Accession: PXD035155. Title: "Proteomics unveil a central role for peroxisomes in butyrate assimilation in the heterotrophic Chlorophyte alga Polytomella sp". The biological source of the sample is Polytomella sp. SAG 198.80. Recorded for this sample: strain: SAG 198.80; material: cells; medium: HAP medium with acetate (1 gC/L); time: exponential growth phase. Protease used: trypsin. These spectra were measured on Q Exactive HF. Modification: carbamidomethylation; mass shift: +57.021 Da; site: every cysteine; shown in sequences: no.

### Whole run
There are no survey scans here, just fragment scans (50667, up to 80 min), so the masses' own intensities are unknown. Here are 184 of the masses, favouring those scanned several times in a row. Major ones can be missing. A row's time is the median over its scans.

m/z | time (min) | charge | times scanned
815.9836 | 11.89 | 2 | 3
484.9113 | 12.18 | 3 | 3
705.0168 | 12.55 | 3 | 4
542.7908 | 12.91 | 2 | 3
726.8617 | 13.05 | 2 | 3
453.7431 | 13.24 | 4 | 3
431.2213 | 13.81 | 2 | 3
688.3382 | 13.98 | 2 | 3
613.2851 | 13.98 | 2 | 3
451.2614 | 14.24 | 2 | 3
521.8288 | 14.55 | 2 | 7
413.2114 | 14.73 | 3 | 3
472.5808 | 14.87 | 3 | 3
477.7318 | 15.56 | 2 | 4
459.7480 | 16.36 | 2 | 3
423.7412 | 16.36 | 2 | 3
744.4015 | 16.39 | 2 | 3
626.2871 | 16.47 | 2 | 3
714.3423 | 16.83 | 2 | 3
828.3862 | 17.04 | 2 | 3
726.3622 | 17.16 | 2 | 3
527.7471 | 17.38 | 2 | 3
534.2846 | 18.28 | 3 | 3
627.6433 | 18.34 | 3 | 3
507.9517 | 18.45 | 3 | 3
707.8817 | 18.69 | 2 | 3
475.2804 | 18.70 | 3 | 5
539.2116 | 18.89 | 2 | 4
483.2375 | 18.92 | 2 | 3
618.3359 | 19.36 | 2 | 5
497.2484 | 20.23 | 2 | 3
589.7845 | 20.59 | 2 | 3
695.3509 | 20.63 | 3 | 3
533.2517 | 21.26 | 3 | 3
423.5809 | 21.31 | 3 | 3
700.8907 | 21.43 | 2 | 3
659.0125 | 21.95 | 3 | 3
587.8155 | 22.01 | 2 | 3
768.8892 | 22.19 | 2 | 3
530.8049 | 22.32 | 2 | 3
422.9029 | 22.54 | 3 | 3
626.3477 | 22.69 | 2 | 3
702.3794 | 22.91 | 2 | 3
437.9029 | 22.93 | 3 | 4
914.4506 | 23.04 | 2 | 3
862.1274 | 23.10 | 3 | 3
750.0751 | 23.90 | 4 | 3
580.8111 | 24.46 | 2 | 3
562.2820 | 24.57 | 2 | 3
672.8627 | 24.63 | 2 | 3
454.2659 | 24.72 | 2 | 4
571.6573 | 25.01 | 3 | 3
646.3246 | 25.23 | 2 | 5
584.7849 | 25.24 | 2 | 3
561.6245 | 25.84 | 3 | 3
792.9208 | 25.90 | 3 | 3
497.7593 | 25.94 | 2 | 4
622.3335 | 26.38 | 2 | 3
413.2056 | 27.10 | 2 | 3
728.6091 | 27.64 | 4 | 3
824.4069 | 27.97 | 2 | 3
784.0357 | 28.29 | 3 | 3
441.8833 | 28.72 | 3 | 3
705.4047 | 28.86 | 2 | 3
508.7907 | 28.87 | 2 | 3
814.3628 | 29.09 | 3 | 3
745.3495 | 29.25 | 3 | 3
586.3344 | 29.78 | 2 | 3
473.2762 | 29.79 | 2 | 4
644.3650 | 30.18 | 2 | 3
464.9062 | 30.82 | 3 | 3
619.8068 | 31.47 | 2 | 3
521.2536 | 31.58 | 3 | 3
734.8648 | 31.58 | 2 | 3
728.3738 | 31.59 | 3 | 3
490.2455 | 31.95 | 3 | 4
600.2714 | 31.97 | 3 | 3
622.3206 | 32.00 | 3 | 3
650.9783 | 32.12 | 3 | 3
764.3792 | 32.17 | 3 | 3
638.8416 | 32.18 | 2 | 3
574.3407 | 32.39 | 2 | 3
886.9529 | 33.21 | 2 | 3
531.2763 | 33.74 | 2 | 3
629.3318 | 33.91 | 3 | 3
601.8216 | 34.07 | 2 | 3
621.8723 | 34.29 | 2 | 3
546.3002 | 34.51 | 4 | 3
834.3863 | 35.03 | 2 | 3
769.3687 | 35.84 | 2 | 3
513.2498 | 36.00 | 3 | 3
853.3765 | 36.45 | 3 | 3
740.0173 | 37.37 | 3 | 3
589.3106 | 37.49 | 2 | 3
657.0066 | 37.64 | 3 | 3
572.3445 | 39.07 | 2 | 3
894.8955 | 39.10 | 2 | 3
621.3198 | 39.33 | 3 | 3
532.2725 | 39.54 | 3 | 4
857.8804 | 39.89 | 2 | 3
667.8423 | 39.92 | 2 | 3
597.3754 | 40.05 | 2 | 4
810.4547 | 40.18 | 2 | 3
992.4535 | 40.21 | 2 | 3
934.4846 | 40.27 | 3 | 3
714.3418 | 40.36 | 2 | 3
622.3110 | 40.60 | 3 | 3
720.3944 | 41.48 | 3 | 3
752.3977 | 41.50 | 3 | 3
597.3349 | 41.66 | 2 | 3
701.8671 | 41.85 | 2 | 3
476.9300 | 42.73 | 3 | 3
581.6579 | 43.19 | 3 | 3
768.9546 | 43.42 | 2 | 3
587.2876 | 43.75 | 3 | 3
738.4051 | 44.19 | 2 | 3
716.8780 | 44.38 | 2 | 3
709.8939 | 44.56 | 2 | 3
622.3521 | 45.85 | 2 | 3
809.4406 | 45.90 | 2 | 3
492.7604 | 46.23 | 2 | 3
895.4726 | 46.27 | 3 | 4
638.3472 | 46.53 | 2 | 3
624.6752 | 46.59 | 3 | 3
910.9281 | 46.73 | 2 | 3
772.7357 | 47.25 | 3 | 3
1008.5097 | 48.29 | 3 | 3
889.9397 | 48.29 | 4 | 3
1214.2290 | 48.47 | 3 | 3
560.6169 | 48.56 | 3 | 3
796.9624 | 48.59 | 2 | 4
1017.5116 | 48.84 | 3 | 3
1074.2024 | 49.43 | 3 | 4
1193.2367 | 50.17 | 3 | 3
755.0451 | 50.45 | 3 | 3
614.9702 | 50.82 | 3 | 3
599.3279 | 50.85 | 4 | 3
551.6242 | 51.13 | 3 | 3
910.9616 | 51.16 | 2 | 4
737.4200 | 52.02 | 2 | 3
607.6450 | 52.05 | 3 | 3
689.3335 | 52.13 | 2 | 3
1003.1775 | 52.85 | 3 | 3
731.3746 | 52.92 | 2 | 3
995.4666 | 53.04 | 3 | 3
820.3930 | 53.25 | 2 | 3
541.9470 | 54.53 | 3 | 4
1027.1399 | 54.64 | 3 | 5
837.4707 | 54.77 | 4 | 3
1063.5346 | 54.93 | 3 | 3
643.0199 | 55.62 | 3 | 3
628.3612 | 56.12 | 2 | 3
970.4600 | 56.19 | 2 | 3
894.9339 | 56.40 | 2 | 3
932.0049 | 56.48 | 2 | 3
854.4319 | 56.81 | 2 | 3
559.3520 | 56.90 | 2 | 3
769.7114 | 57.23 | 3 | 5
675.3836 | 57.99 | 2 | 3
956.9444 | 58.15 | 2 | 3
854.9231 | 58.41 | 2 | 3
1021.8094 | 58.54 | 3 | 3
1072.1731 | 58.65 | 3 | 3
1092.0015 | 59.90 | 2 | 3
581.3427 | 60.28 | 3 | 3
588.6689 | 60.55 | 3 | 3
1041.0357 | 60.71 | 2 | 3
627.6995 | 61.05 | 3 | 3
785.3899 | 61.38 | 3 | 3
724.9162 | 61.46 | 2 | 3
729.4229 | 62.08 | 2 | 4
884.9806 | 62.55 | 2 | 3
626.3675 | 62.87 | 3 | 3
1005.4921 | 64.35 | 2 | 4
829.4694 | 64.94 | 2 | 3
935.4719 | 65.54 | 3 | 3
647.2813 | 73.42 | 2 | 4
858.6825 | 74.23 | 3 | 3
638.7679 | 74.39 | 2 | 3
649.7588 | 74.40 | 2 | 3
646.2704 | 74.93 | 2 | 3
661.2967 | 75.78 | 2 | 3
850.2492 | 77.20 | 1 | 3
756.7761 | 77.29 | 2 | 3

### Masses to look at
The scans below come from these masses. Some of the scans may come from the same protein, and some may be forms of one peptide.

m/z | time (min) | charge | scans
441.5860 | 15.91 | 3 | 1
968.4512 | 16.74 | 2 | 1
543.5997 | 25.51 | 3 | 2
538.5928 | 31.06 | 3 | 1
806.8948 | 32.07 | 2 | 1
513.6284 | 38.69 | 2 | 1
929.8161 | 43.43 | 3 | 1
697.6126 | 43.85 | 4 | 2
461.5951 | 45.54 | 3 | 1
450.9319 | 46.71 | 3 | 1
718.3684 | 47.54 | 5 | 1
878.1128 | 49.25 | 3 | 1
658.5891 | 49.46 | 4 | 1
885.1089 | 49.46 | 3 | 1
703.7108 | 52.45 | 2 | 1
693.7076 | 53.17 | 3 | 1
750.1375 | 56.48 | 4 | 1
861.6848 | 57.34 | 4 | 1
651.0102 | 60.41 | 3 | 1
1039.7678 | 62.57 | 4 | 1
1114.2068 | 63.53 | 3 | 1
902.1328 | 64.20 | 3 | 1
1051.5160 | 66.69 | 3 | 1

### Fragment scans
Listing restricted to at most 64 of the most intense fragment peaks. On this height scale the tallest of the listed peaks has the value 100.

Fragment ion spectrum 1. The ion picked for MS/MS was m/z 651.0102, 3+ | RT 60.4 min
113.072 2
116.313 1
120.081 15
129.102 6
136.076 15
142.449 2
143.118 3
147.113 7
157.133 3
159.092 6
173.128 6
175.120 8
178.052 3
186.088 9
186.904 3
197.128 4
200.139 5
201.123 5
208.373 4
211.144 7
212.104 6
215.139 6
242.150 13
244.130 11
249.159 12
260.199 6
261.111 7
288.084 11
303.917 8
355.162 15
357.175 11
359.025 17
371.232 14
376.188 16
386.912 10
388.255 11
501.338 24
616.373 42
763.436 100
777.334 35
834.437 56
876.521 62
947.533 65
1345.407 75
Interpretation: LYGDDVNLNALFDIQIK
Reliability: almost certain, 99%
Protein: Alpha-1,4 glucan phosphorylase (PPAR00522_LOCUS10682, A0A7S0V133, Polytomella parva)
Fragment matches:
113.072 2 ?
116.313 1 ?
120.081 15 imm F
129.102 6 y_1-18
136.076 15 imm Y
142.449 2 ?
143.118 3 ?
147.113 7 y_1
157.133 3 ?
159.092 6 ?
173.128 6 ?
175.120 8 ?
178.052 3 ?
186.088 9 int(NA)
186.904 3 ?
197.128 4 ?
200.139 5 ?
201.123 5 ?
208.373 4 ?
211.144 7 ?
212.104 6 ?
215.139 6 ?
242.150 13 int(IQ)
244.130 11 ?
249.159 12 a_2
260.199 6 y_2
261.111 7 ?
288.084 11 int(GDD)
303.917 8 ?
355.162 15 ?
357.175 11 int(DIQ)
359.025 17 ?
371.232 14 y_3-17
376.188 16 int(LFD)
386.912 10 ?
388.255 11 y_3
501.338 24 y_4
616.373 42 y_5
763.436 100 y_6
777.334 35 b_7
834.437 56 ?
876.521 62 y_7
947.533 65 ?
1345.407 75 ?

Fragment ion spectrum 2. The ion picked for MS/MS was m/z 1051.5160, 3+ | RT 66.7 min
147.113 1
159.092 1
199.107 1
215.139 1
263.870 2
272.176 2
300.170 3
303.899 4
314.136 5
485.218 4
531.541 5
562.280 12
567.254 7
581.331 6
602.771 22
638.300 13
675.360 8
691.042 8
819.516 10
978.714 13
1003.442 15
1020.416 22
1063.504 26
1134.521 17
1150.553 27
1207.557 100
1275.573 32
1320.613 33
Interpretation: WLAYCNPDLAALITETLGSDSWINETAK
Reliability: highly likely, 90%
Protein: Alpha-1,4 glucan phosphorylase (PPAR00522_LOCUS10682, A0A7S0V133, Polytomella parva)
Fragment matches:
147.113 1 y_1
159.092 1 imm W
199.107 1 ?
215.139 1 int(IT)
263.870 2 ?
272.176 2 a_2
300.170 3 b_2
303.899 4 ?
314.136 5 ?
485.218 4 ?
531.541 5 ?
562.280 12 y_5
567.254 7 y_10-17^2+
581.331 6 int(PDLAAL)
602.771 22 ?
638.300 13 ?
675.360 8 y_6
691.042 8 ?
819.516 10 ?
978.714 13 ?
1003.442 15 ?
1020.416 22 b_8
1063.504 26 y_9
1134.521 17 ?
1150.553 27 y_10
1207.557 100 y_11
1275.573 32 b_11
1320.613 33 ?

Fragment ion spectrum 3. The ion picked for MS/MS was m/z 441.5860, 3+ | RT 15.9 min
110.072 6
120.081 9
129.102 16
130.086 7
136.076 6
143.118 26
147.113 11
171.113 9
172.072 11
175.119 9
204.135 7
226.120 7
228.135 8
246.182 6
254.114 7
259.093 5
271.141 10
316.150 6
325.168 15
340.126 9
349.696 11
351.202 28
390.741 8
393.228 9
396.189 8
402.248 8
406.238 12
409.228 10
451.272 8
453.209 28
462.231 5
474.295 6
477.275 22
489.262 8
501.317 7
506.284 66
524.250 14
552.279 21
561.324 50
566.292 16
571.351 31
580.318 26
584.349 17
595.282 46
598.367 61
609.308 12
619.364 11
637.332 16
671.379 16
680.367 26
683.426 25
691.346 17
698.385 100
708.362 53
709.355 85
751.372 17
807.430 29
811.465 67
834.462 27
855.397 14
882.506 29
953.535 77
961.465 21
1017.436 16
Interpretation: VNGVAAIHSDIVK
Reliability: almost certain, 99%
Protein: Alpha-1,4 glucan phosphorylase (PPAR00522_LOCUS10682, A0A7S0V133, Polytomella parva)
Fragment matches:
110.072 6 imm H
120.081 9 ?
129.102 16 y_1-18
130.086 7 y_1-17
136.076 6 ?
143.118 26 ?
147.113 11 y_1
171.113 9 ?
172.072 11 ?
175.119 9 ?
204.135 7 ?
226.120 7 ?
228.135 8 int(GVA)
246.182 6 y_2
254.114 7 b_3-17
259.093 5 ?
271.141 10 b_3
316.150 6 int(SDI)
325.168 15 ?
340.126 9 int(HSD)
349.696 11 y_6^2+
351.202 28 ?
390.741 8 ?
393.228 9 int(AAIH)
396.189 8 ?
402.248 8 ?
406.238 12 y_7^2+
409.228 10 ?
451.272 8 ?
453.209 28 int(IHSD)
462.231 5 ?
474.295 6 y_4
477.275 22 y_9^2+
489.262 8 ?
501.317 7 ?
506.284 66 ?
524.250 14 ?
552.279 21 ?
561.324 50 y_5
566.292 16 ?
571.351 31 ?
580.318 26 b_12-17^2+
584.349 17 ?
595.282 46 ?
598.367 61 ?
609.308 12 ?
619.364 11 ?
637.332 16 ?
671.379 16 ?
680.367 26 y_6-18
683.426 25 ?
691.346 17 ?
698.385 100 y_6
708.362 53 ?
709.355 85 ?
751.372 17 ?
807.430 29 ?
811.465 67 y_7
834.462 27 ?
855.397 14 ?
882.506 29 y_8
953.535 77 y_9
961.465 21 ?
1017.436 16 ?

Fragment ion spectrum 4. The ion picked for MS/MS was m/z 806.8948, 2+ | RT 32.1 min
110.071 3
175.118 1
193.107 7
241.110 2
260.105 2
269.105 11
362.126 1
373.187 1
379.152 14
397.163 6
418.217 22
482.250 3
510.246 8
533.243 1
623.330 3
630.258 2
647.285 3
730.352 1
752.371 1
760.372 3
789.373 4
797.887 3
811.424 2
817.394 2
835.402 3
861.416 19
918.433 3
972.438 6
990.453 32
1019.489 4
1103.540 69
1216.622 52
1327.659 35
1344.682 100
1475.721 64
Interpretation: HMQIIETINDGWR
Reliability: almost certain, 99%
Protein: Alpha-1,4 glucan phosphorylase (PPAR00522_LOCUS10682, A0A7S0V133, Polytomella parva)
Fragment matches:
110.071 3 imm H
175.118 1 y_1
193.107 7 ?
241.110 2 a_2
260.105 2 int(MQ)
269.105 11 b_2
362.126 1 ?
373.187 1 int(MQI)
379.152 14 b_3-18
397.163 6 b_3
418.217 22 y_3
482.250 3 a_4
510.246 8 b_4
533.243 1 y_4
623.330 3 b_5
630.258 2 y_5-17
647.285 3 y_5
730.352 1 ?
752.371 1 b_6
760.372 3 y_6
789.373 4 ?
797.887 3 precursor-18^2+
811.424 2 ?
817.394 2 ?
835.402 3 b_7-18
861.416 19 y_7
918.433 3 ?
972.438 6 y_8-18
990.453 32 y_8
1019.489 4 ?
1103.540 69 y_9
1216.622 52 y_10
1327.659 35 y_11-17
1344.682 100 y_11
1475.721 64 y_12

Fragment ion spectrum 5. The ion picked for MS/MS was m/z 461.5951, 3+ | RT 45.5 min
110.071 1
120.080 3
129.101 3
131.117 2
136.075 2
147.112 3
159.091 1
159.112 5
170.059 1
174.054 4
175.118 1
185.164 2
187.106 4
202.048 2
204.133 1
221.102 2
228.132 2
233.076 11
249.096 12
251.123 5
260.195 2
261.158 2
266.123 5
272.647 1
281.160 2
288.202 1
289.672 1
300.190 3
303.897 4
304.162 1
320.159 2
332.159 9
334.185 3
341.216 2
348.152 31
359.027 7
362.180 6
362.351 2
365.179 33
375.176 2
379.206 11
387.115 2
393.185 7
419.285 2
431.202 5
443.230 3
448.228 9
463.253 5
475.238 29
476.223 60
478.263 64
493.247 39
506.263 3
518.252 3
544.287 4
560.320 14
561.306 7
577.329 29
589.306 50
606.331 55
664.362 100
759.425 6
Interpretation: QHLNLLSVIW[Dioxidation]K
Reliability: highly likely, 90%
Protein: Alpha-1,4 glucan phosphorylase (PPAR00522_LOCUS10682, A0A7S0V133, Polytomella parva)
Fragment matches:
110.071 1 imm H
120.080 3 ?
129.101 3 y_1-18
131.117 2 ?
136.075 2 ?
147.112 3 y_1
159.091 1 imm W
159.112 5 int(SV-28)
170.059 1 ?
174.054 4 ?
175.118 1 ?
185.164 2 ?
187.106 4 int(SV)
202.048 2 ?
204.133 1 ?
221.102 2 ?
228.132 2 int(LN)
233.076 11 ?
249.096 12 b_2-17
251.123 5 ?
260.195 2 ?
261.158 2 ?
266.123 5 b_2
272.647 1 ?
281.160 2 ?
288.202 1 ?
289.672 1 ?
300.190 3 int(LSV)
303.897 4 ?
304.162 1 int(IW[Dioxidation]-28)
320.159 2 ?
332.159 9 int(IW[Dioxidation])
334.185 3 ?
341.216 2 int(LNL)
348.152 31 y_2-17
359.027 7 ?
362.180 6 b_3-17
362.351 2 ?
365.179 33 y_2
375.176 2 ?
379.206 11 b_3
387.115 2 ?
393.185 7 ?
419.285 2 ?
431.202 5 ?
443.230 3 ?
448.228 9 ?
463.253 5 ?
475.238 29 b_4-18
476.223 60 b_4-17
478.263 64 y_3
493.247 39 b_4
506.263 3 ?
518.252 3 ?
544.287 4 ?
560.320 14 ?
561.306 7 ?
577.329 29 y_4
589.306 50 b_5-17
606.331 55 b_5
664.362 100 y_5
759.425 6 ?

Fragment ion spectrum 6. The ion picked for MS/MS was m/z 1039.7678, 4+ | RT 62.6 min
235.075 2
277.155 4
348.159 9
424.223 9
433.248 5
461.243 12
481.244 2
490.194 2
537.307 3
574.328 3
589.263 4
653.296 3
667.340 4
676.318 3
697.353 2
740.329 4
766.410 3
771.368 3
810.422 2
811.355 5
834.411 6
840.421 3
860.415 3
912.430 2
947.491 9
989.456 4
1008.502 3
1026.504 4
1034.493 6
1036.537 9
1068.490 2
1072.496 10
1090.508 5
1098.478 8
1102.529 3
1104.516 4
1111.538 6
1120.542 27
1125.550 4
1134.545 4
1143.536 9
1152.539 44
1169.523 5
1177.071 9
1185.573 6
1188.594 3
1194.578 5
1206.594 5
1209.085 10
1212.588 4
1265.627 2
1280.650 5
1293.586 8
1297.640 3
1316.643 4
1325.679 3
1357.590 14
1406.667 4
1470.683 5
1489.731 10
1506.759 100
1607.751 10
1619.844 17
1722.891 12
Interpretation: LYFLPDYNVSLAETIIPAAELSQHISTAGTEASGTSNM[Oxidation]K
Reliability: almost certain, 99%
Protein: Alpha-1,4 glucan phosphorylase (PPAR00522_LOCUS10682, A0A7S0V133, Polytomella parva)
Fragment matches:
235.075 2 ?
277.155 4 b_2
348.159 9 ?
424.223 9 b_3
433.248 5 ?
461.243 12 ?
481.244 2 ?
490.194 2 int(PDYN)
537.307 3 b_4
574.328 3 ?
589.263 4 int(PDYNV)
653.296 3 y_6
667.340 4 ?
676.318 3 ?
697.353 2 ?
740.329 4 y_7
766.410 3 ?
771.368 3 ?
810.422 2 ?
811.355 5 y_8
834.411 6 ?
840.421 3 ?
860.415 3 ?
912.430 2 ?
947.491 9 ?
989.456 4 ?
1008.502 3 b_8-18
1026.504 4 b_8
1034.493 6 ?
1036.537 9 ?
1068.490 2 y_21^2+
1072.496 10 ?
1090.508 5 ?
1098.478 8 y_11
1102.529 3 ?
1104.516 4 ?
1111.538 6 ?
1120.542 27 y_23-64^2+
1125.550 4 b_9
1134.545 4 ?
1143.536 9 y_23-18^2+
1152.539 44 y_23^2+
1169.523 5 y_12
1177.071 9 ?
1185.573 6 ?
1188.594 3 ?
1194.578 5 b_10-18
1206.594 5 ?
1209.085 10 y_24^2+
1212.588 4 b_10
1265.627 2 y_25^2+
1280.650 5 ?
1293.586 8 y_14-64
1297.640 3 ?
1316.643 4 ?
1325.679 3 b_11
1357.590 14 y_14
1406.667 4 ?
1470.683 5 y_15
1489.731 10 ?
1506.759 100 ?
1607.751 10 y_16
1619.844 17 ?
1722.891 12 b_15-17
Likely also present: SM[Oxidation]LIIPEMIGNVVSVYNGK, 2+, precursor 1040.55. Ions: b_2 235.075, b_3 348.159, b_4 461.243, y_4 481.244, b_5 574.328, y_6 667.340, y_7 766.410, y_10 1036.537, y_14 1506.759, y_15 1619.844

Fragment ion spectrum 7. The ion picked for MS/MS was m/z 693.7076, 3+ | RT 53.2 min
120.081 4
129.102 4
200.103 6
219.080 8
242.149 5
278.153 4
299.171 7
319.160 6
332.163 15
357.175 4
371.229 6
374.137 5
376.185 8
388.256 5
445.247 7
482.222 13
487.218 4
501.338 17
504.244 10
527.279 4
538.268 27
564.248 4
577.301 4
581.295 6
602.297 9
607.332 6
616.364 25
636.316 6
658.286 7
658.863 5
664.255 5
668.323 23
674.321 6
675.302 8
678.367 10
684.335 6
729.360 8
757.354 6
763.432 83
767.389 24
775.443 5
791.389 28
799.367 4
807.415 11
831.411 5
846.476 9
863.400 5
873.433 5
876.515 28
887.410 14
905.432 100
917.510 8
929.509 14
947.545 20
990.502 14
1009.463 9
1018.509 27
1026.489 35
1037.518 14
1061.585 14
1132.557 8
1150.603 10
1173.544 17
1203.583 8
Relative to scan 1, the neutral mass is about 128.09 Da heavier. The peaks in common include that scan's y_3, y_4, y_5, y_6 and y_7. Moved by the same mass: scan 1's b_7 to 905.432 (b_8 here).
Interpretation: KLYGDDVNLNALFDIQIK
Reliability: almost certain, 99%
Protein: Alpha-1,4 glucan phosphorylase (PPAR00522_LOCUS10682, A0A7S0V133, Polytomella parva)
Fragment matches:
120.081 4 imm F
129.102 4 y_1-18
200.103 6 ?
219.080 8 ?
242.149 5 int(IQ)
278.153 4 ?
299.171 7 int(LNA)
319.160 6 ?
332.163 15 ?
357.175 4 int(DIQ)
371.229 6 y_3-17
374.137 5 ?
376.185 8 int(LFD)
388.256 5 y_3
445.247 7 b_4-17
482.222 13 ?
487.218 4 ?
501.338 17 y_4
504.244 10 int(FDIQ)
527.279 4 ?
538.268 27 ?
564.248 4 ?
577.301 4 b_5
581.295 6 ?
602.297 9 b_11^2+
607.332 6 ?
616.364 25 y_5
636.316 6 ?
658.286 7 ?
658.863 5 ?
664.255 5 ?
668.323 23 ?
674.321 6 b_6-18
675.302 8 b_6-17
678.367 10 ?
684.335 6 ?
729.360 8 ?
757.354 6 ?
763.432 83 y_6
767.389 24 ?
775.443 5 ?
791.389 28 b_7
799.367 4 ?
807.415 11 ?
831.411 5 ?
846.476 9 ?
863.400 5 ?
873.433 5 ?
876.515 28 y_7
887.410 14 b_8-18
905.432 100 b_8
917.510 8 ?
929.509 14 ?
947.545 20 y_8
990.502 14 ?
1009.463 9 ?
1018.509 27 b_9
1026.489 35 ?
1037.518 14 ?
1061.585 14 y_9
1132.557 8 b_10
1150.603 10 ?
1173.544 17 ?
1203.583 8 b_11

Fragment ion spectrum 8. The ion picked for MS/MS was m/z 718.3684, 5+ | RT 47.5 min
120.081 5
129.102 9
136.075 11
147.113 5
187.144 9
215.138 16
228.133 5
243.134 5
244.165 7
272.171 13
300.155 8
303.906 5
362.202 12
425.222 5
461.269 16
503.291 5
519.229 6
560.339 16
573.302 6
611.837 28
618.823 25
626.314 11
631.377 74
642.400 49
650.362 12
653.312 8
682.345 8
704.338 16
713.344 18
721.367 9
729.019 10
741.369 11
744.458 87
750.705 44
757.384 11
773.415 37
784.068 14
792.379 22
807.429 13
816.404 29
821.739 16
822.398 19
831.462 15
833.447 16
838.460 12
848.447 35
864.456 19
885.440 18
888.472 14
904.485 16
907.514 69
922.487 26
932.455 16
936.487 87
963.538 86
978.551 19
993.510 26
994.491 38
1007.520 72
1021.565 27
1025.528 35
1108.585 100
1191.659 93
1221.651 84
Interpretation: KVEAM[Oxidation]SIIHPNPWNKDEMLVNM[Oxidation]AYLAVVGGTK
Reliability: about even, 55%
Could also be: KVEAM[Oxidation]SIIHPNPWNKDEM[Oxidation]LVNMAYLAVVGGTK [less likely, 35%]
Protein: Alpha-1,4 glucan phosphorylase (PPAR00522_LOCUS10682, A0A7S0V133, Polytomella parva)
Fragment matches for the leading candidate:
120.081 5 ?
129.102 9 y_1-18
136.075 11 imm Y
147.113 5 y_1
187.144 9 ?
215.138 16 ?
228.133 5 ?
243.134 5 ?
244.165 7 ?
272.171 13 ?
300.155 8 int(VEA)
303.906 5 ?
362.202 12 y_4
425.222 5 ?
461.269 16 y_5
503.291 5 ?
519.229 6 ?
560.339 16 y_6
573.302 6 ?
611.837 28 ?
618.823 25 b_11^2+
626.314 11 b_16^3+
631.377 74 y_7
642.400 49 ?
650.362 12 ?
653.312 8 ?
682.345 8 ?
704.338 16 ?
713.344 18 ?
721.367 9 ?
729.019 10 ?
741.369 11 ?
744.458 87 y_8
750.705 44 b_19^3+
757.384 11 b_7-18
773.415 37 ?
784.068 14 ?
792.379 22 ?
807.429 13 ?
816.404 29 ?
821.739 16 b_21^3+
822.398 19 ?
831.462 15 ?
833.447 16 ?
838.460 12 ?
848.447 35 ?
864.456 19 ?
885.440 18 ?
888.472 14 b_8
904.485 16 ?
907.514 69 y_9
922.487 26 ?
932.455 16 ?
936.487 87 ?
963.538 86 ?
978.551 19 y_10
993.510 26 ?
994.491 38 b_17-18^2+
1007.520 72 b_9-18
1021.565 27 ?
1025.528 35 b_9
1108.585 100 y_11-17
1191.659 93 ?
1221.651 84 ?

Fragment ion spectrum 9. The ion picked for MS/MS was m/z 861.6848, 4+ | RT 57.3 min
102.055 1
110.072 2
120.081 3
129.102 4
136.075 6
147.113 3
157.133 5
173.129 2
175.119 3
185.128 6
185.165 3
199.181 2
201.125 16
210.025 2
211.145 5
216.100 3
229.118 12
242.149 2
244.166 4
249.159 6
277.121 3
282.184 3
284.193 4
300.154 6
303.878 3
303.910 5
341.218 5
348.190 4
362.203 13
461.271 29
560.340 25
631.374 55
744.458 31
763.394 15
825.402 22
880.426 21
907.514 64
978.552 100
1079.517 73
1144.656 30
Interpretation: VEAMSIIHPNPWNKDEM[Oxidation]LVNMAYLAVVGGTK
Reliability: about even, 45%
Could also be: VEAM[Oxidation]SIIHPNPWNKDEMLVNMAYLAVVGGTK [less likely, 35%]; VEAMSIIHPNPWNKDEMLVNM[Oxidation]AYLAVVGGTK [less likely, 10%]
Protein: Alpha-1,4 glucan phosphorylase (PPAR00522_LOCUS10682, A0A7S0V133, Polytomella parva)
Fragment matches for the leading candidate:
102.055 1 imm E
110.072 2 imm H
120.081 3 ?
129.102 4 y_1-18
136.075 6 imm Y
147.113 3 y_1
157.133 5 int(LA-28)
173.129 2 ?
175.119 3 ?
185.128 6 int(LA)
185.165 3 ?
199.181 2 ?
201.125 16 a_2
210.025 2 ?
211.145 5 ?
216.100 3 ?
229.118 12 b_2
242.149 2 ?
244.166 4 ?
249.159 6 ?
277.121 3 ?
282.184 3 ?
284.193 4 int(LAV)
300.154 6 b_3
303.878 3 ?
303.910 5 ?
341.218 5 ?
348.190 4 int(AYL)
362.203 13 y_4
461.271 29 y_5
560.340 25 y_6
631.374 55 y_7
744.458 31 y_8
763.394 15 ?
825.402 22 ?
880.426 21 ?
907.514 64 y_9
978.552 100 y_10
1079.517 73 ?
1144.656 30 ?

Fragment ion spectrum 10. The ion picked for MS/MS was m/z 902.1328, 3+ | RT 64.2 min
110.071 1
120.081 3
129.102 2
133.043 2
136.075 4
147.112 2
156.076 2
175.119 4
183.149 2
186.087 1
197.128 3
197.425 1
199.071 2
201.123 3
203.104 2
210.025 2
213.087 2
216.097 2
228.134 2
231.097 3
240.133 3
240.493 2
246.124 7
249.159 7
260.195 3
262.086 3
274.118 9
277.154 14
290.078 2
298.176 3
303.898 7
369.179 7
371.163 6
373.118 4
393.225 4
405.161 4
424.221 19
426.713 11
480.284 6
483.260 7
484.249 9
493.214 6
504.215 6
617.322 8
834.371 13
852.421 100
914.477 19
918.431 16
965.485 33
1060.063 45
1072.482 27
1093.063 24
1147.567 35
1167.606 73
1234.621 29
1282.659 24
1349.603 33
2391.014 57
Against scan 6, this peptide measures about 1451.67 Da lighter. Shared peaks include scan 6's b_2 and b_3. Moved by the same mass, divided by the ion's charge: that scan's y_23^2+ to 426.713 (y_8^2+ here), y_24^2+ to 483.260 (y_9^2+ here).
Interpretation: LYFLPDYNVSLAETIIPAAELSQH
Reliability: highly likely, 90%
Protein: Alpha-1,4 glucan phosphorylase (PPAR00522_LOCUS10682, A0A7S0V133, Polytomella parva)
Fragment matches:
110.071 1 imm H
120.081 3 imm F
129.102 2 ?
133.043 2 ?
136.075 4 imm Y
147.112 2 ?
156.076 2 y_1
175.119 4 ?
183.149 2 ?
186.087 1 y_3^2+
197.128 3 ?
197.425 1 ?
199.071 2 ?
201.123 3 ?
203.104 2 ?
210.025 2 ?
213.087 2 ?
216.097 2 ?
228.134 2 ?
231.097 3 ?
240.133 3 int(PAA)
240.493 2 ?
246.124 7 ?
249.159 7 a_2
260.195 3 ?
262.086 3 ?
274.118 9 ?
277.154 14 b_2
290.078 2 ?
298.176 3 ?
303.898 7 ?
369.179 7 y_7-18^2+
371.163 6 y_3
373.118 4 ?
393.225 4 ?
405.161 4 ?
424.221 19 b_3
426.713 11 y_8^2+
480.284 6 ?
483.260 7 y_9^2+
484.249 9 y_4
493.214 6 ?
504.215 6 ?
617.322 8 ?
834.371 13 ?
852.421 100 y_8
914.477 19 ?
918.431 16 ?
965.485 33 ?
1060.063 45 ?
1072.482 27 ?
1093.063 24 ?
1147.567 35 ?
1167.606 73 ?
1234.621 29 ?
1282.659 24 ?
1349.603 33 ?
2391.014 57 ?

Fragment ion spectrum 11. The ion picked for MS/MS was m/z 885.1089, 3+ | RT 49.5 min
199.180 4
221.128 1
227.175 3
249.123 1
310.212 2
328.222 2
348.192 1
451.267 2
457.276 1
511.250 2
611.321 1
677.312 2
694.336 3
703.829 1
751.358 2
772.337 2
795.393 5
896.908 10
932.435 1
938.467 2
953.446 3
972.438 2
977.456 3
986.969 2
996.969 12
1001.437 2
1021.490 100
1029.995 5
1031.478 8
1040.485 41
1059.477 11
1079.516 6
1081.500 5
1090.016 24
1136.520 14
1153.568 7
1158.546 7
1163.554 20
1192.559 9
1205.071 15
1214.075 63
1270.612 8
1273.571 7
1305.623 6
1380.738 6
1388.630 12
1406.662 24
Interpretation: no confident match

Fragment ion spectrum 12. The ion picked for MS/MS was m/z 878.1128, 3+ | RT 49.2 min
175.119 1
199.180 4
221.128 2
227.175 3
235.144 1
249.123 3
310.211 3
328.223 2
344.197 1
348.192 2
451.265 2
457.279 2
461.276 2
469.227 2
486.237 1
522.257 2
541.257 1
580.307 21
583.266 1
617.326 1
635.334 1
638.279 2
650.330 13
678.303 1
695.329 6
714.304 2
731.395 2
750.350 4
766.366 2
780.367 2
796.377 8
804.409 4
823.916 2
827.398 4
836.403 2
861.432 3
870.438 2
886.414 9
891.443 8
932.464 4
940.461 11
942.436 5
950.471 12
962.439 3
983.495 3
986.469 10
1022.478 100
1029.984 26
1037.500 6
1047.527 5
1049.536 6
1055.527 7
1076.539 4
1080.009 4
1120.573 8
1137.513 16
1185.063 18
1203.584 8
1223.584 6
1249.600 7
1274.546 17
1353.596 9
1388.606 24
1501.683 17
Interpretation: IITFVSSIGNVINHDPETN[Deamidated]EYLR
Reliability: almost certain, 99%
Protein: Alpha-1,4 glucan phosphorylase (PPAR00522_LOCUS10682, A0A7S0V133, Polytomella parva)
Fragment matches:
175.119 1 y_1
199.180 4 a_2
221.128 2 int(TF-28)
227.175 3 b_2
235.144 1 ?
249.123 3 int(TF)
310.211 3 b_3-18
328.223 2 b_3
344.197 1 ?
348.192 2 int(TFV)
451.265 2 y_3
457.279 2 b_4-18
461.276 2 int(ITFV)
469.227 2 ?
486.237 1 ?
522.257 2 ?
541.257 1 ?
580.307 21 y_4
583.266 1 ?
617.326 1 ?
635.334 1 ?
638.279 2 ?
650.330 13 ?
678.303 1 y_5-17
695.329 6 y_5
714.304 2 ?
731.395 2 ?
750.350 4 ?
766.366 2 ?
780.367 2 ?
796.377 8 y_6
804.409 4 ?
823.916 2 ?
827.398 4 ?
836.403 2 ?
861.432 3 ?
870.438 2 ?
886.414 9 y_15^2+
891.443 8 ?
932.464 4 ?
940.461 11 ?
942.436 5 ?
950.471 12 ?
962.439 3 ?
983.495 3 ?
986.469 10 y_17^2+
1022.478 100 y_8
1029.984 26 y_18^2+
1037.500 6 ?
1047.527 5 ?
1049.536 6 ?
1055.527 7 ?
1076.539 4 ?
1080.009 4 ?
1120.573 8 ?
1137.513 16 y_9
1185.063 18 ?
1203.584 8 y_21^2+
1223.584 6 ?
1249.600 7 ?
1274.546 17 y_10
1353.596 9 ?
1388.606 24 y_11
1501.683 17 y_12

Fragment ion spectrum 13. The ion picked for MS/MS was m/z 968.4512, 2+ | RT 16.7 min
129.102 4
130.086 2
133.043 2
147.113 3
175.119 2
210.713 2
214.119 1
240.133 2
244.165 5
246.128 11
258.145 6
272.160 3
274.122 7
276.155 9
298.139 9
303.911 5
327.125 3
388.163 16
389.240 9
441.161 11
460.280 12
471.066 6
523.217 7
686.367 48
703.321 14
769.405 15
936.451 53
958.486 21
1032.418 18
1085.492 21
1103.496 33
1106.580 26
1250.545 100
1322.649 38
Interpretation: CLNYTNHTVM[Oxidation]PEALEK
Reliability: almost certain, 99%
Protein: Alpha-1,4 glucan phosphorylase (PPAR00522_LOCUS10682, A0A7S0V133, Polytomella parva)
Fragment matches:
129.102 4 y_1-18
130.086 2 y_1-17
133.043 2 a_1
147.113 3 y_1
175.119 2 ?
210.713 2 ?
214.119 1 ?
240.133 2 ?
244.165 5 ?
246.128 11 a_2
258.145 6 y_2-18
272.160 3 ?
274.122 7 b_2
276.155 9 y_2
298.139 9 int(PEA)
303.911 5 ?
327.125 3 ?
388.163 16 b_3
389.240 9 y_3
441.161 11 ?
460.280 12 y_4
471.066 6 ?
523.217 7 ?
686.367 48 y_6
703.321 14 ?
769.405 15 y_7-64
936.451 53 precursor-64^2+
958.486 21 ?
1032.418 18 ?
1085.492 21 b_9-18
1103.496 33 b_9
1106.580 26 y_10-64
1250.545 100 b_10
1322.649 38 ?

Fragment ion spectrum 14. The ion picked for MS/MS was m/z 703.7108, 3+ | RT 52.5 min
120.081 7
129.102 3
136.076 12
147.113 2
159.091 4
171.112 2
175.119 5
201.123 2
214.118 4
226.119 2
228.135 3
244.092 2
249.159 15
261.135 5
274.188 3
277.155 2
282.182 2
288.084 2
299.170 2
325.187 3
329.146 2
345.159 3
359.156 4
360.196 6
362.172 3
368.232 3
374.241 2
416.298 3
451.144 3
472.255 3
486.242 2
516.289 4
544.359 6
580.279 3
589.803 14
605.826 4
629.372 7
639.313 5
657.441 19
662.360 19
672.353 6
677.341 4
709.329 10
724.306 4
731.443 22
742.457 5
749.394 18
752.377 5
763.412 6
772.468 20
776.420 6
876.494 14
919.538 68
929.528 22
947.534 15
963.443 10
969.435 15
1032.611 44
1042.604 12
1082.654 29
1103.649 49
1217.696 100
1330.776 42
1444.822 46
Interpretation: LYGDDVNLNALFDIQIKR selected as M+2
Reliability: almost certain, 98%
Protein: Alpha-1,4 glucan phosphorylase (PPAR00522_LOCUS10682, A0A7S0V133, Polytomella parva)
Fragment matches:
120.081 7 imm F
129.102 3 ?
136.076 12 imm Y
147.113 2 ?
159.091 4 ?
171.112 2 ?
175.119 5 y_1
201.123 2 ?
214.118 4 int(VN)
226.119 2 ?
228.135 3 int(NL)
244.092 2 ?
249.159 15 a_2
261.135 5 ?
274.188 3 ?
277.155 2 b_2
282.182 2 ?
288.084 2 int(GDD)
299.170 2 int(LNA)
325.187 3 ?
329.146 2 int(DVN)
345.159 3 ?
359.156 4 ?
360.196 6 ?
362.172 3 ?
368.232 3 ?
374.241 2 ?
416.298 3 y_3
451.144 3 int(YGDD)
472.255 3 ?
486.242 2 ?
516.289 4 ?
544.359 6 y_4
580.279 3 ?
589.803 14 ?
605.826 4 ?
629.372 7 ?
639.313 5 ?
657.441 19 y_5
662.360 19 ?
672.353 6 ?
677.341 4 ?
709.329 10 ?
724.306 4 ?
731.443 22 ?
742.457 5 ?
749.394 18 ?
752.377 5 ?
763.412 6 ?
772.468 20 y_6
776.420 6 ?
876.494 14 ?
919.538 68 y_7
929.528 22 ?
947.534 15 ?
963.443 10 ?
969.435 15 ?
1032.611 44 y_8
1042.604 12 ?
1082.654 29 ?
1103.649 49 y_9
1217.696 100 y_10
1330.776 42 y_11
1444.822 46 y_12

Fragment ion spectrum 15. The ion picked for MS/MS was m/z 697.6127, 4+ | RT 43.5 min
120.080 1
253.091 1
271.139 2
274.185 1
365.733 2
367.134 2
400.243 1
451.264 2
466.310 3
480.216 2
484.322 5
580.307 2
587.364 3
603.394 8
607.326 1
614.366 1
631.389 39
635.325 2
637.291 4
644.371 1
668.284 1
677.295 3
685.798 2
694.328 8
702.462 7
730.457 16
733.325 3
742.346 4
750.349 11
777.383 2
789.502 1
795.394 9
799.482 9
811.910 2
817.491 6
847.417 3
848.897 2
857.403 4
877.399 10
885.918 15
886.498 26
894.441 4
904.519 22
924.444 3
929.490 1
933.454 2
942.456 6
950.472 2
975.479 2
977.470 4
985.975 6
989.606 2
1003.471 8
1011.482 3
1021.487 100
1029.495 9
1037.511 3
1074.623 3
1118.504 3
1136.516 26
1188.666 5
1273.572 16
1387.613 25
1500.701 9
Interpretation: RIITFVSSIGNVINHDPETNEYLR
Reliability: almost certain, 99%
Protein: Alpha-1,4 glucan phosphorylase (PPAR00522_LOCUS10682, A0A7S0V133, Polytomella parva)
Fragment matches:
120.080 1 imm F
253.091 1 int(HD)
271.139 2 int(GNV)
274.185 1 ?
365.733 2 b_6^2+
367.134 2 int(NHD)
400.243 1 b_7-18^2+
451.264 2 y_3
466.310 3 b_4-18
480.216 2 int(INHD)
484.322 5 b_4
580.307 2 y_4
587.364 3 ?
603.394 8 a_5
607.326 1 ?
614.366 1 b_5-17
631.389 39 b_5
635.325 2 ?
637.291 4 y_10^2+
644.371 1 b_12^2+
668.284 1 ?
677.295 3 ?
685.798 2 y_11-17^2+
694.328 8 ?
702.462 7 a_6
730.457 16 b_6
733.325 3 ?
742.346 4 y_12-17^2+
750.349 11 ?
777.383 2 y_6-18
789.502 1 ?
795.394 9 y_6
799.482 9 b_7-18
811.910 2 ?
817.491 6 b_7
847.417 3 ?
848.897 2 y_14-17^2+
857.403 4 y_14^2+
877.399 10 y_15-17^2+
885.918 15 y_15^2+
886.498 26 ?
894.441 4 ?
904.519 22 b_8
924.444 3 y_7
929.490 1 ?
933.454 2 y_16-18^2+
942.456 6 y_16^2+
950.472 2 ?
975.479 2 ?
977.470 4 y_17-17^2+
985.975 6 y_17^2+
989.606 2 ?
1003.471 8 y_8-18
1011.482 3 ?
1021.487 100 y_8
1029.495 9 y_18^2+
1037.511 3 ?
1074.623 3 b_10
1118.504 3 y_9-18
1136.516 26 y_9
1188.666 5 b_11
1273.572 16 y_10
1387.613 25 y_11
1500.701 9 y_12

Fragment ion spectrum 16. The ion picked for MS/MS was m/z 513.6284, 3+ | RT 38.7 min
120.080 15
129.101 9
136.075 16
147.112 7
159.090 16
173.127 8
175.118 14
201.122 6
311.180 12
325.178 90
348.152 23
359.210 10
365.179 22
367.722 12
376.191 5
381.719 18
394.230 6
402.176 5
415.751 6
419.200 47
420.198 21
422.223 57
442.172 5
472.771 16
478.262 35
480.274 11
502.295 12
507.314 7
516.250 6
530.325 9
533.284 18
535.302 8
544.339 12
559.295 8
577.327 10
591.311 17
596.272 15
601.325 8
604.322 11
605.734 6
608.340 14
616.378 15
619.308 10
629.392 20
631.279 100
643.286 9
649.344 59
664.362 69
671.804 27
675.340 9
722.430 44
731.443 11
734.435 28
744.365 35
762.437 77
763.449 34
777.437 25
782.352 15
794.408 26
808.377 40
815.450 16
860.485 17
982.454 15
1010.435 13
Against scan 5, this peptide measures about 156.10 Da heavier. The peaks in common include scan 5's y_1, y_2, y_3, y_4 and y_5. Shifted by that mass: that scan's b_2 to 422.223 (b_3 here), b_3 to 535.302 (b_4 here), b_4 to 649.344 (b_5 here), b_5 to 762.437 (b_6 here).
Interpretation: RQHLNLLSVIW[Dioxidation]K
Reliability: highly likely, 90%
Protein: Alpha-1,4 glucan phosphorylase (PPAR00522_LOCUS10682, A0A7S0V133, Polytomella parva)
Fragment matches:
120.080 15 ?
129.101 9 y_1-18
136.075 16 ?
147.112 7 y_1
159.090 16 imm W
173.127 8 ?
175.118 14 ?
201.122 6 ?
311.180 12 ?
325.178 90 b_5^2+
348.152 23 y_2-17
359.210 10 ?
365.179 22 y_2
367.722 12 ?
376.191 5 ?
381.719 18 b_6^2+
394.230 6 a_3
402.176 5 ?
415.751 6 ?
419.200 47 ?
420.198 21 ?
422.223 57 b_3
442.172 5 ?
472.771 16 b_8-18^2+
478.262 35 y_3
480.274 11 ?
502.295 12 ?
507.314 7 a_4
516.250 6 ?
530.325 9 ?
533.284 18 ?
535.302 8 b_4
544.339 12 ?
559.295 8 ?
577.327 10 y_4
591.311 17 ?
596.272 15 ?
601.325 8 ?
604.322 11 ?
605.734 6 ?
608.340 14 ?
616.378 15 ?
619.308 10 ?
629.392 20 ?
631.279 100 ?
643.286 9 ?
649.344 59 b_5
664.362 69 y_5
671.804 27 ?
675.340 9 ?
722.430 44 ?
731.443 11 ?
734.435 28 a_6
744.365 35 ?
762.437 77 b_6
763.449 34 ?
777.437 25 y_6
782.352 15 ?
794.408 26 ?
808.377 40 ?
815.450 16 ?
860.485 17 ?
982.454 15 ?
1010.435 13 ?

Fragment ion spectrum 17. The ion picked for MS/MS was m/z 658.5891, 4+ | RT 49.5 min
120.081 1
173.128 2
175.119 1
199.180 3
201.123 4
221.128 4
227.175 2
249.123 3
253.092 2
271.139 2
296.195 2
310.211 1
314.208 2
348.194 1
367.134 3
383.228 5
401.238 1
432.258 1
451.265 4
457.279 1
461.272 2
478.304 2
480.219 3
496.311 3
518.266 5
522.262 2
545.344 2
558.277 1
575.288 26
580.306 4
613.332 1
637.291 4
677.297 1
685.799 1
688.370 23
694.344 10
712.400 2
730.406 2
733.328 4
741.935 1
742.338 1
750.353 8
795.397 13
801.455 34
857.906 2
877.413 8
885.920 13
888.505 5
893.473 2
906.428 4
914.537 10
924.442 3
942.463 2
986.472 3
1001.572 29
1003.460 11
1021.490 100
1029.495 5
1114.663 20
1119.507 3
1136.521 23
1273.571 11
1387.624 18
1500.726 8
Compared with scan 12, the neutral mass is about 0.99 Da lighter. Shared peaks include that scan's b_2, y_1, y_3 and y_4. Moved by the same mass: scan 12's y_5 to 694.344, y_6 to 795.397, y_8 to 1021.490, y_9 to 1136.521, y_10 to 1273.571.
Interpretation: IITFVSSIGNVINHDPETNEYLR
Reliability: almost certain, 99%
Protein: Alpha-1,4 glucan phosphorylase (PPAR00522_LOCUS10682, A0A7S0V133, Polytomella parva)
Fragment matches:
120.081 1 imm F
173.128 2 int(SI-28)
175.119 1 y_1
199.180 3 a_2
201.123 4 int(SI)
221.128 4 int(TF-28)
227.175 2 b_2
249.123 3 int(TF)
253.092 2 int(HD)
271.139 2 int(GNV)
296.195 2 ?
310.211 1 b_3-18
314.208 2 ?
348.194 1 ?
367.134 3 int(NHD)
383.228 5 ?
401.238 1 ?
432.258 1 ?
451.265 4 y_3
457.279 1 b_4-18
461.272 2 int(ITFV)
478.304 2 ?
480.219 3 int(INHD)
496.311 3 ?
518.266 5 ?
522.262 2 ?
545.344 2 ?
558.277 1 ?
575.288 26 ?
580.306 4 y_4
613.332 1 ?
637.291 4 y_10^2+
677.297 1 ?
685.799 1 y_11-17^2+
688.370 23 ?
694.344 10 y_5
712.400 2 ?
730.406 2 b_7-18
733.328 4 ?
741.935 1 ?
742.338 1 y_12-17^2+
750.353 8 ?
795.397 13 y_6
801.455 34 ?
857.906 2 ?
877.413 8 y_15-17^2+
885.920 13 y_15^2+
888.505 5 ?
893.473 2 ?
906.428 4 y_7-18
914.537 10 ?
924.442 3 y_7
942.463 2 y_16^2+
986.472 3 ?
1001.572 29 ?
1003.460 11 ?
1021.490 100 y_8
1029.495 5 y_18^2+
1114.663 20 ?
1119.507 3 ?
1136.521 23 y_9
1273.571 11 y_10
1387.624 18 y_11
1500.726 8 ?

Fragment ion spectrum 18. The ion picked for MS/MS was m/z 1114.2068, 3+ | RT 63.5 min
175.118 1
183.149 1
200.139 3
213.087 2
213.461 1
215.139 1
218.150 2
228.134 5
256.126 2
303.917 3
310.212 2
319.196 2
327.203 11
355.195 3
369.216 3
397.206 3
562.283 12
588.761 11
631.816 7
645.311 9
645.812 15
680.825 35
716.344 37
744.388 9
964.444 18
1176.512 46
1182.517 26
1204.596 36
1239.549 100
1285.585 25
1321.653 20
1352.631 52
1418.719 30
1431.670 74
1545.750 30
Interpretation: RWLAYCNPDLAALITETLGSDSW[Dioxidation]INETAK
Reliability: less likely, 35%
Protein: Alpha-1,4 glucan phosphorylase (PPAR00522_LOCUS10682, A0A7S0V133, Polytomella parva), if the peptide is right
Fragment matches:
175.118 1 ?
183.149 1 ?
200.139 3 y_2-18
213.087 2 int(PD)
213.461 1 ?
215.139 1 int(IT)
218.150 2 y_2
228.134 5 int(IN)
256.126 2 ?
303.917 3 ?
310.212 2 ?
319.196 2 y_3
327.203 11 ?
355.195 3 ?
369.216 3 ?
397.206 3 int(PDLA)
562.283 12 y_5
588.761 11 b_9^2+
631.816 7 ?
645.311 9 b_10^2+
645.812 15 ?
680.825 35 b_11^2+
716.344 37 b_12^2+
744.388 9 ?
964.444 18 b_7
1176.512 46 b_9
1182.517 26 y_10
1204.596 36 ?
1239.549 100 y_11
1285.585 25 ?
1321.653 20 ?
1352.631 52 y_12
1418.719 30 ?
1431.670 74 b_12
1545.750 30 ?

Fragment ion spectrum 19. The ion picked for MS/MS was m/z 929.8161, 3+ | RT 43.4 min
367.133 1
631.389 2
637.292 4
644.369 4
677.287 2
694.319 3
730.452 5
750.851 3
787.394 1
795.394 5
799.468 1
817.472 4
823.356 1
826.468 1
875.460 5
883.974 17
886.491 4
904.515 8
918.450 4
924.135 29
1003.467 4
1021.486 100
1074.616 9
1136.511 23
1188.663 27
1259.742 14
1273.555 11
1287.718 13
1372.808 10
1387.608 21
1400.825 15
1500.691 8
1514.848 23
Same neutral mass as scan 15, in a different charge state and at about the same time. Recurring here: scan 15's b_12^2+, y_6, y_8, y_9, y_10, y_10^2+, y_11 and y_12.
Interpretation: RIITFVSSIGNVINHDPETNEYLR
Reliability: highly likely, 90%
Protein: Alpha-1,4 glucan phosphorylase (PPAR00522_LOCUS10682, A0A7S0V133, Polytomella parva)
Fragment matches:
367.133 1 int(NHD)
631.389 2 b_5
637.292 4 y_10^2+
644.369 4 b_12^2+
677.287 2 ?
694.319 3 y_11^2+
730.452 5 b_6
750.851 3 y_12^2+
787.394 1 ?
795.394 5 y_6
799.468 1 b_7-18
817.472 4 ?
823.356 1 ?
826.468 1 b_15^2+
875.460 5 b_16-17^2+
883.974 17 b_16^2+
886.491 4 ?
904.515 8 b_8
918.450 4 ?
924.135 29 precursor-17^3+
1003.467 4 y_8-18
1021.486 100 y_8
1074.616 9 b_10
1136.511 23 y_9
1188.663 27 b_11
1259.742 14 a_12
1273.555 11 y_10
1287.718 13 b_12
1372.808 10 ?
1387.608 21 y_11
1400.825 15 b_13
1500.691 8 y_12
1514.848 23 b_14

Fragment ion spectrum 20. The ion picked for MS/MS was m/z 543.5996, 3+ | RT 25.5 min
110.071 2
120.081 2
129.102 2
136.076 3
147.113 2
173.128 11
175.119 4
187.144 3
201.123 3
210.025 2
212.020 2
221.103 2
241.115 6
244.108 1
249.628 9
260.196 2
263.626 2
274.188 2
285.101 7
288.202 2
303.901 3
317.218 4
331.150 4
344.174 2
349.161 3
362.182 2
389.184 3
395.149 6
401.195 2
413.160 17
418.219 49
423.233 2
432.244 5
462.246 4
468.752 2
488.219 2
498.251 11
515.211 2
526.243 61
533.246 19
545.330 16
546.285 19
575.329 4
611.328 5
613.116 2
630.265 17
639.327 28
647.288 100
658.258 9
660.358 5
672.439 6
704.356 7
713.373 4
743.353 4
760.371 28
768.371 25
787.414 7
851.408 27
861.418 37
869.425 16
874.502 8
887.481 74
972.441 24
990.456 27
Compared with scan 4, the neutral mass is about 16.00 Da heavier. The peaks in common include scan 4's y_1, y_3, y_4, y_5, y_6, y_7 and y_8. Moved by the same mass: that scan's b_2 to 285.101, b_3 to 413.160, b_4 to 526.243, b_5 to 639.327, b_6 to 768.371.
Interpretation: HM[Oxidation]QIIETINDGWR
Reliability: almost certain, 99%
Protein: Alpha-1,4 glucan phosphorylase (PPAR00522_LOCUS10682, A0A7S0V133, Polytomella parva)
Fragment matches:
110.071 2 imm H
120.081 2 ?
129.102 2 ?
136.076 3 ?
147.113 2 ?
173.128 11 ?
175.119 4 y_1
187.144 3 ?
201.123 3 ?
210.025 2 ?
212.020 2 ?
221.103 2 b_2-64
241.115 6 ?
244.108 1 int(GW)
249.628 9 ?
260.196 2 ?
263.626 2 b_4^2+
274.188 2 ?
285.101 7 b_2
288.202 2 ?
303.901 3 ?
317.218 4 ?
331.150 4 ?
344.174 2 y_2-17
349.161 3 b_3-64
362.182 2 ?
389.184 3 int(M[Oxidation]QI)
395.149 6 b_3-18
401.195 2 y_3-17
413.160 17 b_3
418.219 49 y_3
423.233 2 ?
432.244 5 ?
462.246 4 b_4-64
468.752 2 ?
488.219 2 ?
498.251 11 a_4
515.211 2 ?
526.243 61 b_4
533.246 19 y_4
545.330 16 ?
546.285 19 ?
575.329 4 b_5-64
611.328 5 a_5
613.116 2 ?
630.265 17 y_5-17
639.327 28 b_5
647.288 100 y_5
658.258 9 ?
660.358 5 ?
672.439 6 ?
704.356 7 ?
713.373 4 ?
743.353 4 y_6-17
760.371 28 y_6
768.371 25 b_6
787.414 7 ?
851.408 27 b_7-18
861.418 37 y_7
869.425 16 b_7
874.502 8 ?
887.481 74 ?
972.441 24 ?
990.456 27 y_8

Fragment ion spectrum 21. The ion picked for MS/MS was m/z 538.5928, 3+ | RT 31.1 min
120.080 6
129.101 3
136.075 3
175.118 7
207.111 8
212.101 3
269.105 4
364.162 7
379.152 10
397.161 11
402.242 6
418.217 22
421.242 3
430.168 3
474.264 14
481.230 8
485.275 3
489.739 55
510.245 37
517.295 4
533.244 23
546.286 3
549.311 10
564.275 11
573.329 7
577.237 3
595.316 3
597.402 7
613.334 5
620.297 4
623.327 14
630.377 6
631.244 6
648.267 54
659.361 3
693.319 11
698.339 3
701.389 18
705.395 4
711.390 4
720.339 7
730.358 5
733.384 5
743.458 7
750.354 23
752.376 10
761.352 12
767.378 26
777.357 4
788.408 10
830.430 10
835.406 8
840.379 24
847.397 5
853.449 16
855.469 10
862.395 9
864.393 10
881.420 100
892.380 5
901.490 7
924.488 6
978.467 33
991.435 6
Relative to scan 4, the neutral mass is about 0.98 Da heavier. Recurring here: that scan's b_2, b_3, b_4, b_5, b_6, y_1, y_3 and y_4. Shifted by that mass: scan 4's y_5 to 648.267, y_6 to 761.352, y_7 to 862.395, y_8 to 991.435.
Interpretation: HMQIIETIN[Deamidated]DGWR
Reliability: almost certain, 99%
Protein: Alpha-1,4 glucan phosphorylase (PPAR00522_LOCUS10682, A0A7S0V133, Polytomella parva)
Fragment matches:
120.080 6 ?
129.101 3 ?
136.075 3 ?
175.118 7 y_1
207.111 8 ?
212.101 3 ?
269.105 4 b_2
364.162 7 ?
379.152 10 b_3-18
397.161 11 b_3
402.242 6 ?
418.217 22 y_3
421.242 3 ?
430.168 3 ?
474.264 14 ?
481.230 8 ?
485.275 3 ?
489.739 55 ?
510.245 37 b_4
517.295 4 ?
533.244 23 y_4
546.286 3 ?
549.311 10 ?
564.275 11 ?
573.329 7 ?
577.237 3 ?
595.316 3 ?
597.402 7 ?
613.334 5 ?
620.297 4 ?
623.327 14 b_5
630.377 6 ?
631.244 6 y_5-17
648.267 54 y_5
659.361 3 ?
693.319 11 ?
698.339 3 ?
701.389 18 ?
705.395 4 ?
711.390 4 ?
720.339 7 b_12^2+
730.358 5 ?
733.384 5 ?
743.458 7 ?
750.354 23 ?
752.376 10 b_6
761.352 12 y_6
767.378 26 ?
777.357 4 ?
788.408 10 ?
830.430 10 ?
835.406 8 b_7-18
840.379 24 ?
847.397 5 ?
853.449 16 ?
855.469 10 ?
862.395 9 y_7
864.393 10 ?
881.420 100 ?
892.380 5 ?
901.490 7 ?
924.488 6 ?
978.467 33 ?
991.435 6 y_8

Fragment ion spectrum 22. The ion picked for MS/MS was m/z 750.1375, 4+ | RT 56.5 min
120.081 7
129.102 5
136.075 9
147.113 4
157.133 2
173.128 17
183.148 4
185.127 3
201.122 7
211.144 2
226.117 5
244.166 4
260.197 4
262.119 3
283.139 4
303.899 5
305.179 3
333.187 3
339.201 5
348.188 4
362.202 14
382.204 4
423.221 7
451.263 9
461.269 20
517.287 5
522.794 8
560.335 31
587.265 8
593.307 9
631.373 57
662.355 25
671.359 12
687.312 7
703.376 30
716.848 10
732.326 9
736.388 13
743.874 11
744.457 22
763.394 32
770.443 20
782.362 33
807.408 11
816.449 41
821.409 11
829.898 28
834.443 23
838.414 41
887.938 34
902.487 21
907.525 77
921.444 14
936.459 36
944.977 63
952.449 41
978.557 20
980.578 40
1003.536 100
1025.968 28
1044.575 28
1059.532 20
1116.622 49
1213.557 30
Interpretation: SIIHPNPWNKDEMLVNMAYLAVVGGTK
Reliability: almost certain, 99%
Protein: Alpha-1,4 glucan phosphorylase (PPAR00522_LOCUS10682, A0A7S0V133, Polytomella parva)
Fragment matches:
120.081 7 ?
129.102 5 y_1-18
136.075 9 imm Y
147.113 4 y_1
157.133 2 int(LA-28)
173.128 17 a_2
183.148 4 ?
185.127 3 int(LA)
201.122 7 b_2
211.144 2 ?
226.117 5 ?
244.166 4 ?
260.197 4 ?
262.119 3 ?
283.139 4 ?
303.899 5 ?
305.179 3 y_3
333.187 3 ?
339.201 5 ?
348.188 4 int(AYL)
362.202 14 y_4
382.204 4 ?
423.221 7 ?
451.263 9 b_4
461.269 20 y_5
517.287 5 ?
522.794 8 ?
560.335 31 y_6
587.265 8 ?
593.307 9 ?
631.373 57 y_7
662.355 25 b_6
671.359 12 ?
687.312 7 ?
703.376 30 ?
716.848 10 ?
732.326 9 ?
736.388 13 ?
743.874 11 ?
744.457 22 y_8
763.394 32 ?
770.443 20 ?
782.362 33 ?
807.408 11 ?
816.449 41 ?
821.409 11 ?
829.898 28 b_14-17^2+
834.443 23 ?
838.414 41 b_14^2+
887.938 34 b_15^2+
902.487 21 ?
907.525 77 y_9
921.444 14 ?
936.459 36 b_16-17^2+
944.977 63 b_16^2+
952.449 41 ?
978.557 20 y_10
980.578 40 ?
1003.536 100 ?
1025.968 28 ?
1044.575 28 ?
1059.532 20 b_9
1116.622 49 ?
1213.557 30 ?

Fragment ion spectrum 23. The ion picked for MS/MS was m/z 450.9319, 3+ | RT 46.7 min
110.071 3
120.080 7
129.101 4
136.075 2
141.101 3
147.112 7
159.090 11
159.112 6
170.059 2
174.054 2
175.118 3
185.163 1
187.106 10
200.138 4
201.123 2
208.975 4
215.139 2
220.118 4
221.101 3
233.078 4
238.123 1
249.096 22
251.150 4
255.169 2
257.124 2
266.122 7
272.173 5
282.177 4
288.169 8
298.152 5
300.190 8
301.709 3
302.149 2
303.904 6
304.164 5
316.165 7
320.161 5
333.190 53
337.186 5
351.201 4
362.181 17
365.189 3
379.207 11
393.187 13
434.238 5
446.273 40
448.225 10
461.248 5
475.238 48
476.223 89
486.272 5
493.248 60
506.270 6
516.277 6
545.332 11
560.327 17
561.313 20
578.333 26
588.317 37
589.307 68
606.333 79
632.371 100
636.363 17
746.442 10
Compared with scan 5, the neutral mass is about 31.99 Da lighter. Recurring here: scan 5's b_2, b_3, b_4, b_5 and y_1. Moved by the same mass: scan 5's y_2 to 333.190, y_3 to 446.273, y_5 to 632.371.
Interpretation: QHLNLLSVIWK
Reliability: almost certain, 99%
Protein: Alpha-1,4 glucan phosphorylase (PPAR00522_LOCUS10682, A0A7S0V133, Polytomella parva)
Fragment matches:
110.071 3 imm H
120.080 7 ?
129.101 4 y_1-18
136.075 2 ?
141.101 3 ?
147.112 7 y_1
159.090 11 imm W
159.112 6 int(SV-28)
170.059 2 ?
174.054 2 ?
175.118 3 ?
185.163 1 ?
187.106 10 int(SV)
200.138 4 ?
201.123 2 int(LS)
208.975 4 ?
215.139 2 ?
220.118 4 ?
221.101 3 ?
233.078 4 ?
238.123 1 b_4-18^2+
249.096 22 b_2-17
251.150 4 int(HL)
255.169 2 ?
257.124 2 ?
266.122 7 b_2
272.173 5 ?
282.177 4 int(LSV-18)
288.169 8 ?
298.152 5 ?
300.190 8 int(LSV)
301.709 3 ?
302.149 2 ?
303.904 6 ?
304.164 5 ?
316.165 7 y_2-17
320.161 5 ?
333.190 53 y_2
337.186 5 ?
351.201 4 ?
362.181 17 b_3-17
365.189 3 int(HLN)
379.207 11 b_3
393.187 13 ?
434.238 5 ?
446.273 40 y_3
448.225 10 ?
461.248 5 ?
475.238 48 b_4-18
476.223 89 b_4-17
486.272 5 ?
493.248 60 b_4
506.270 6 ?
516.277 6 ?
545.332 11 ?
560.327 17 ?
561.313 20 ?
578.333 26 a_5
588.317 37 b_5-18
589.307 68 b_5-17
606.333 79 b_5
632.371 100 y_5
636.363 17 ?
746.442 10 ?

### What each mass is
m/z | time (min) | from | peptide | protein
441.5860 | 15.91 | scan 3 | VNGVAAIHSDIVK | Alpha-1,4 glucan phosphorylase (A0A7S0V133)
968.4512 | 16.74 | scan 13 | CLNYTNHTVM[Oxidation]PEALEK | Alpha-1,4 glucan phosphorylase (A0A7S0V133)
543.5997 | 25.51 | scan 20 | HM[Oxidation]QIIETINDGWR | Alpha-1,4 glucan phosphorylase (A0A7S0V133)
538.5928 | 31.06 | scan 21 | HMQIIETIN[Deamidated]DGWR | Alpha-1,4 glucan phosphorylase (A0A7S0V133)
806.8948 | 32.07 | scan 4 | HMQIIETINDGWR | Alpha-1,4 glucan phosphorylase (A0A7S0V133)
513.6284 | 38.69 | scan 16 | RQHLNLLSVIW[Dioxidation]K | Alpha-1,4 glucan phosphorylase (A0A7S0V133)
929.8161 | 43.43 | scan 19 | RIITFVSSIGNVINHDPETNEYLR | Alpha-1,4 glucan phosphorylase (A0A7S0V133)
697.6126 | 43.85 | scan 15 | RIITFVSSIGNVINHDPETNEYLR | Alpha-1,4 glucan phosphorylase (A0A7S0V133)
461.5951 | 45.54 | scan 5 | QHLNLLSVIW[Dioxidation]K | Alpha-1,4 glucan phosphorylase (A0A7S0V133)
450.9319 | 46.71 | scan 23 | QHLNLLSVIWK | Alpha-1,4 glucan phosphorylase (A0A7S0V133)
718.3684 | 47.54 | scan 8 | KVEAM[Oxidation]SIIHPNPWNKDEMLVNM[Oxidation]AYLAVVGGTK (site uncertain) | Alpha-1,4 glucan phosphorylase (A0A7S0V133)
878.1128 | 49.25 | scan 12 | IITFVSSIGNVINHDPETN[Deamidated]EYLR | Alpha-1,4 glucan phosphorylase (A0A7S0V133)
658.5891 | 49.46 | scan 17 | IITFVSSIGNVINHDPETNEYLR | Alpha-1,4 glucan phosphorylase (A0A7S0V133)
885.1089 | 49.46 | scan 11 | unknown | -
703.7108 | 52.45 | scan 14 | LYGDDVNLNALFDIQIKR selected as M+2 | Alpha-1,4 glucan phosphorylase (A0A7S0V133)
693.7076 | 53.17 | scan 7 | KLYGDDVNLNALFDIQIK | Alpha-1,4 glucan phosphorylase (A0A7S0V133)
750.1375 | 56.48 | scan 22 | SIIHPNPWNKDEMLVNMAYLAVVGGTK | Alpha-1,4 glucan phosphorylase (A0A7S0V133)
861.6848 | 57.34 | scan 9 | VEAMSIIHPNPWNKDEM[Oxidation]LVNMAYLAVVGGTK (site uncertain) | Alpha-1,4 glucan phosphorylase (A0A7S0V133)
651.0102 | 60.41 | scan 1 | LYGDDVNLNALFDIQIK | Alpha-1,4 glucan phosphorylase (A0A7S0V133)
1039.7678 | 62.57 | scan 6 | LYFLPDYNVSLAETIIPAAELSQHISTAGTEASGTSNM[Oxidation]K | Alpha-1,4 glucan phosphorylase (A0A7S0V133)
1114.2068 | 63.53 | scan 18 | RWLAYCNPDLAALITETLGSDSW[Dioxidation]INETAK (only a guess) | Alpha-1,4 glucan phosphorylase (A0A7S0V133), if the peptide is right
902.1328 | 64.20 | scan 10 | LYFLPDYNVSLAETIIPAAELSQH | Alpha-1,4 glucan phosphorylase (A0A7S0V133)
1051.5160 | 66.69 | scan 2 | WLAYCNPDLAALITETLGSDSWINETAK | Alpha-1,4 glucan phosphorylase (A0A7S0V133)

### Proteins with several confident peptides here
- Scans 1, 2, 3, 4, 5, 6, 7, 8, 9, 10, 12, 13, 14, 15, 16, 17, 19, 20, 21, 22 and 23: 16 peptides of Alpha-1,4 glucan phosphorylase (PPAR00522_LOCUS10682, A0A7S0V133, Polytomella parva). These scans cover residues 404-419, 432-444, 463-507, 534-561, 595-613, 619-630 and 665-727 of its 879 residues. Scan 18 may belong here too.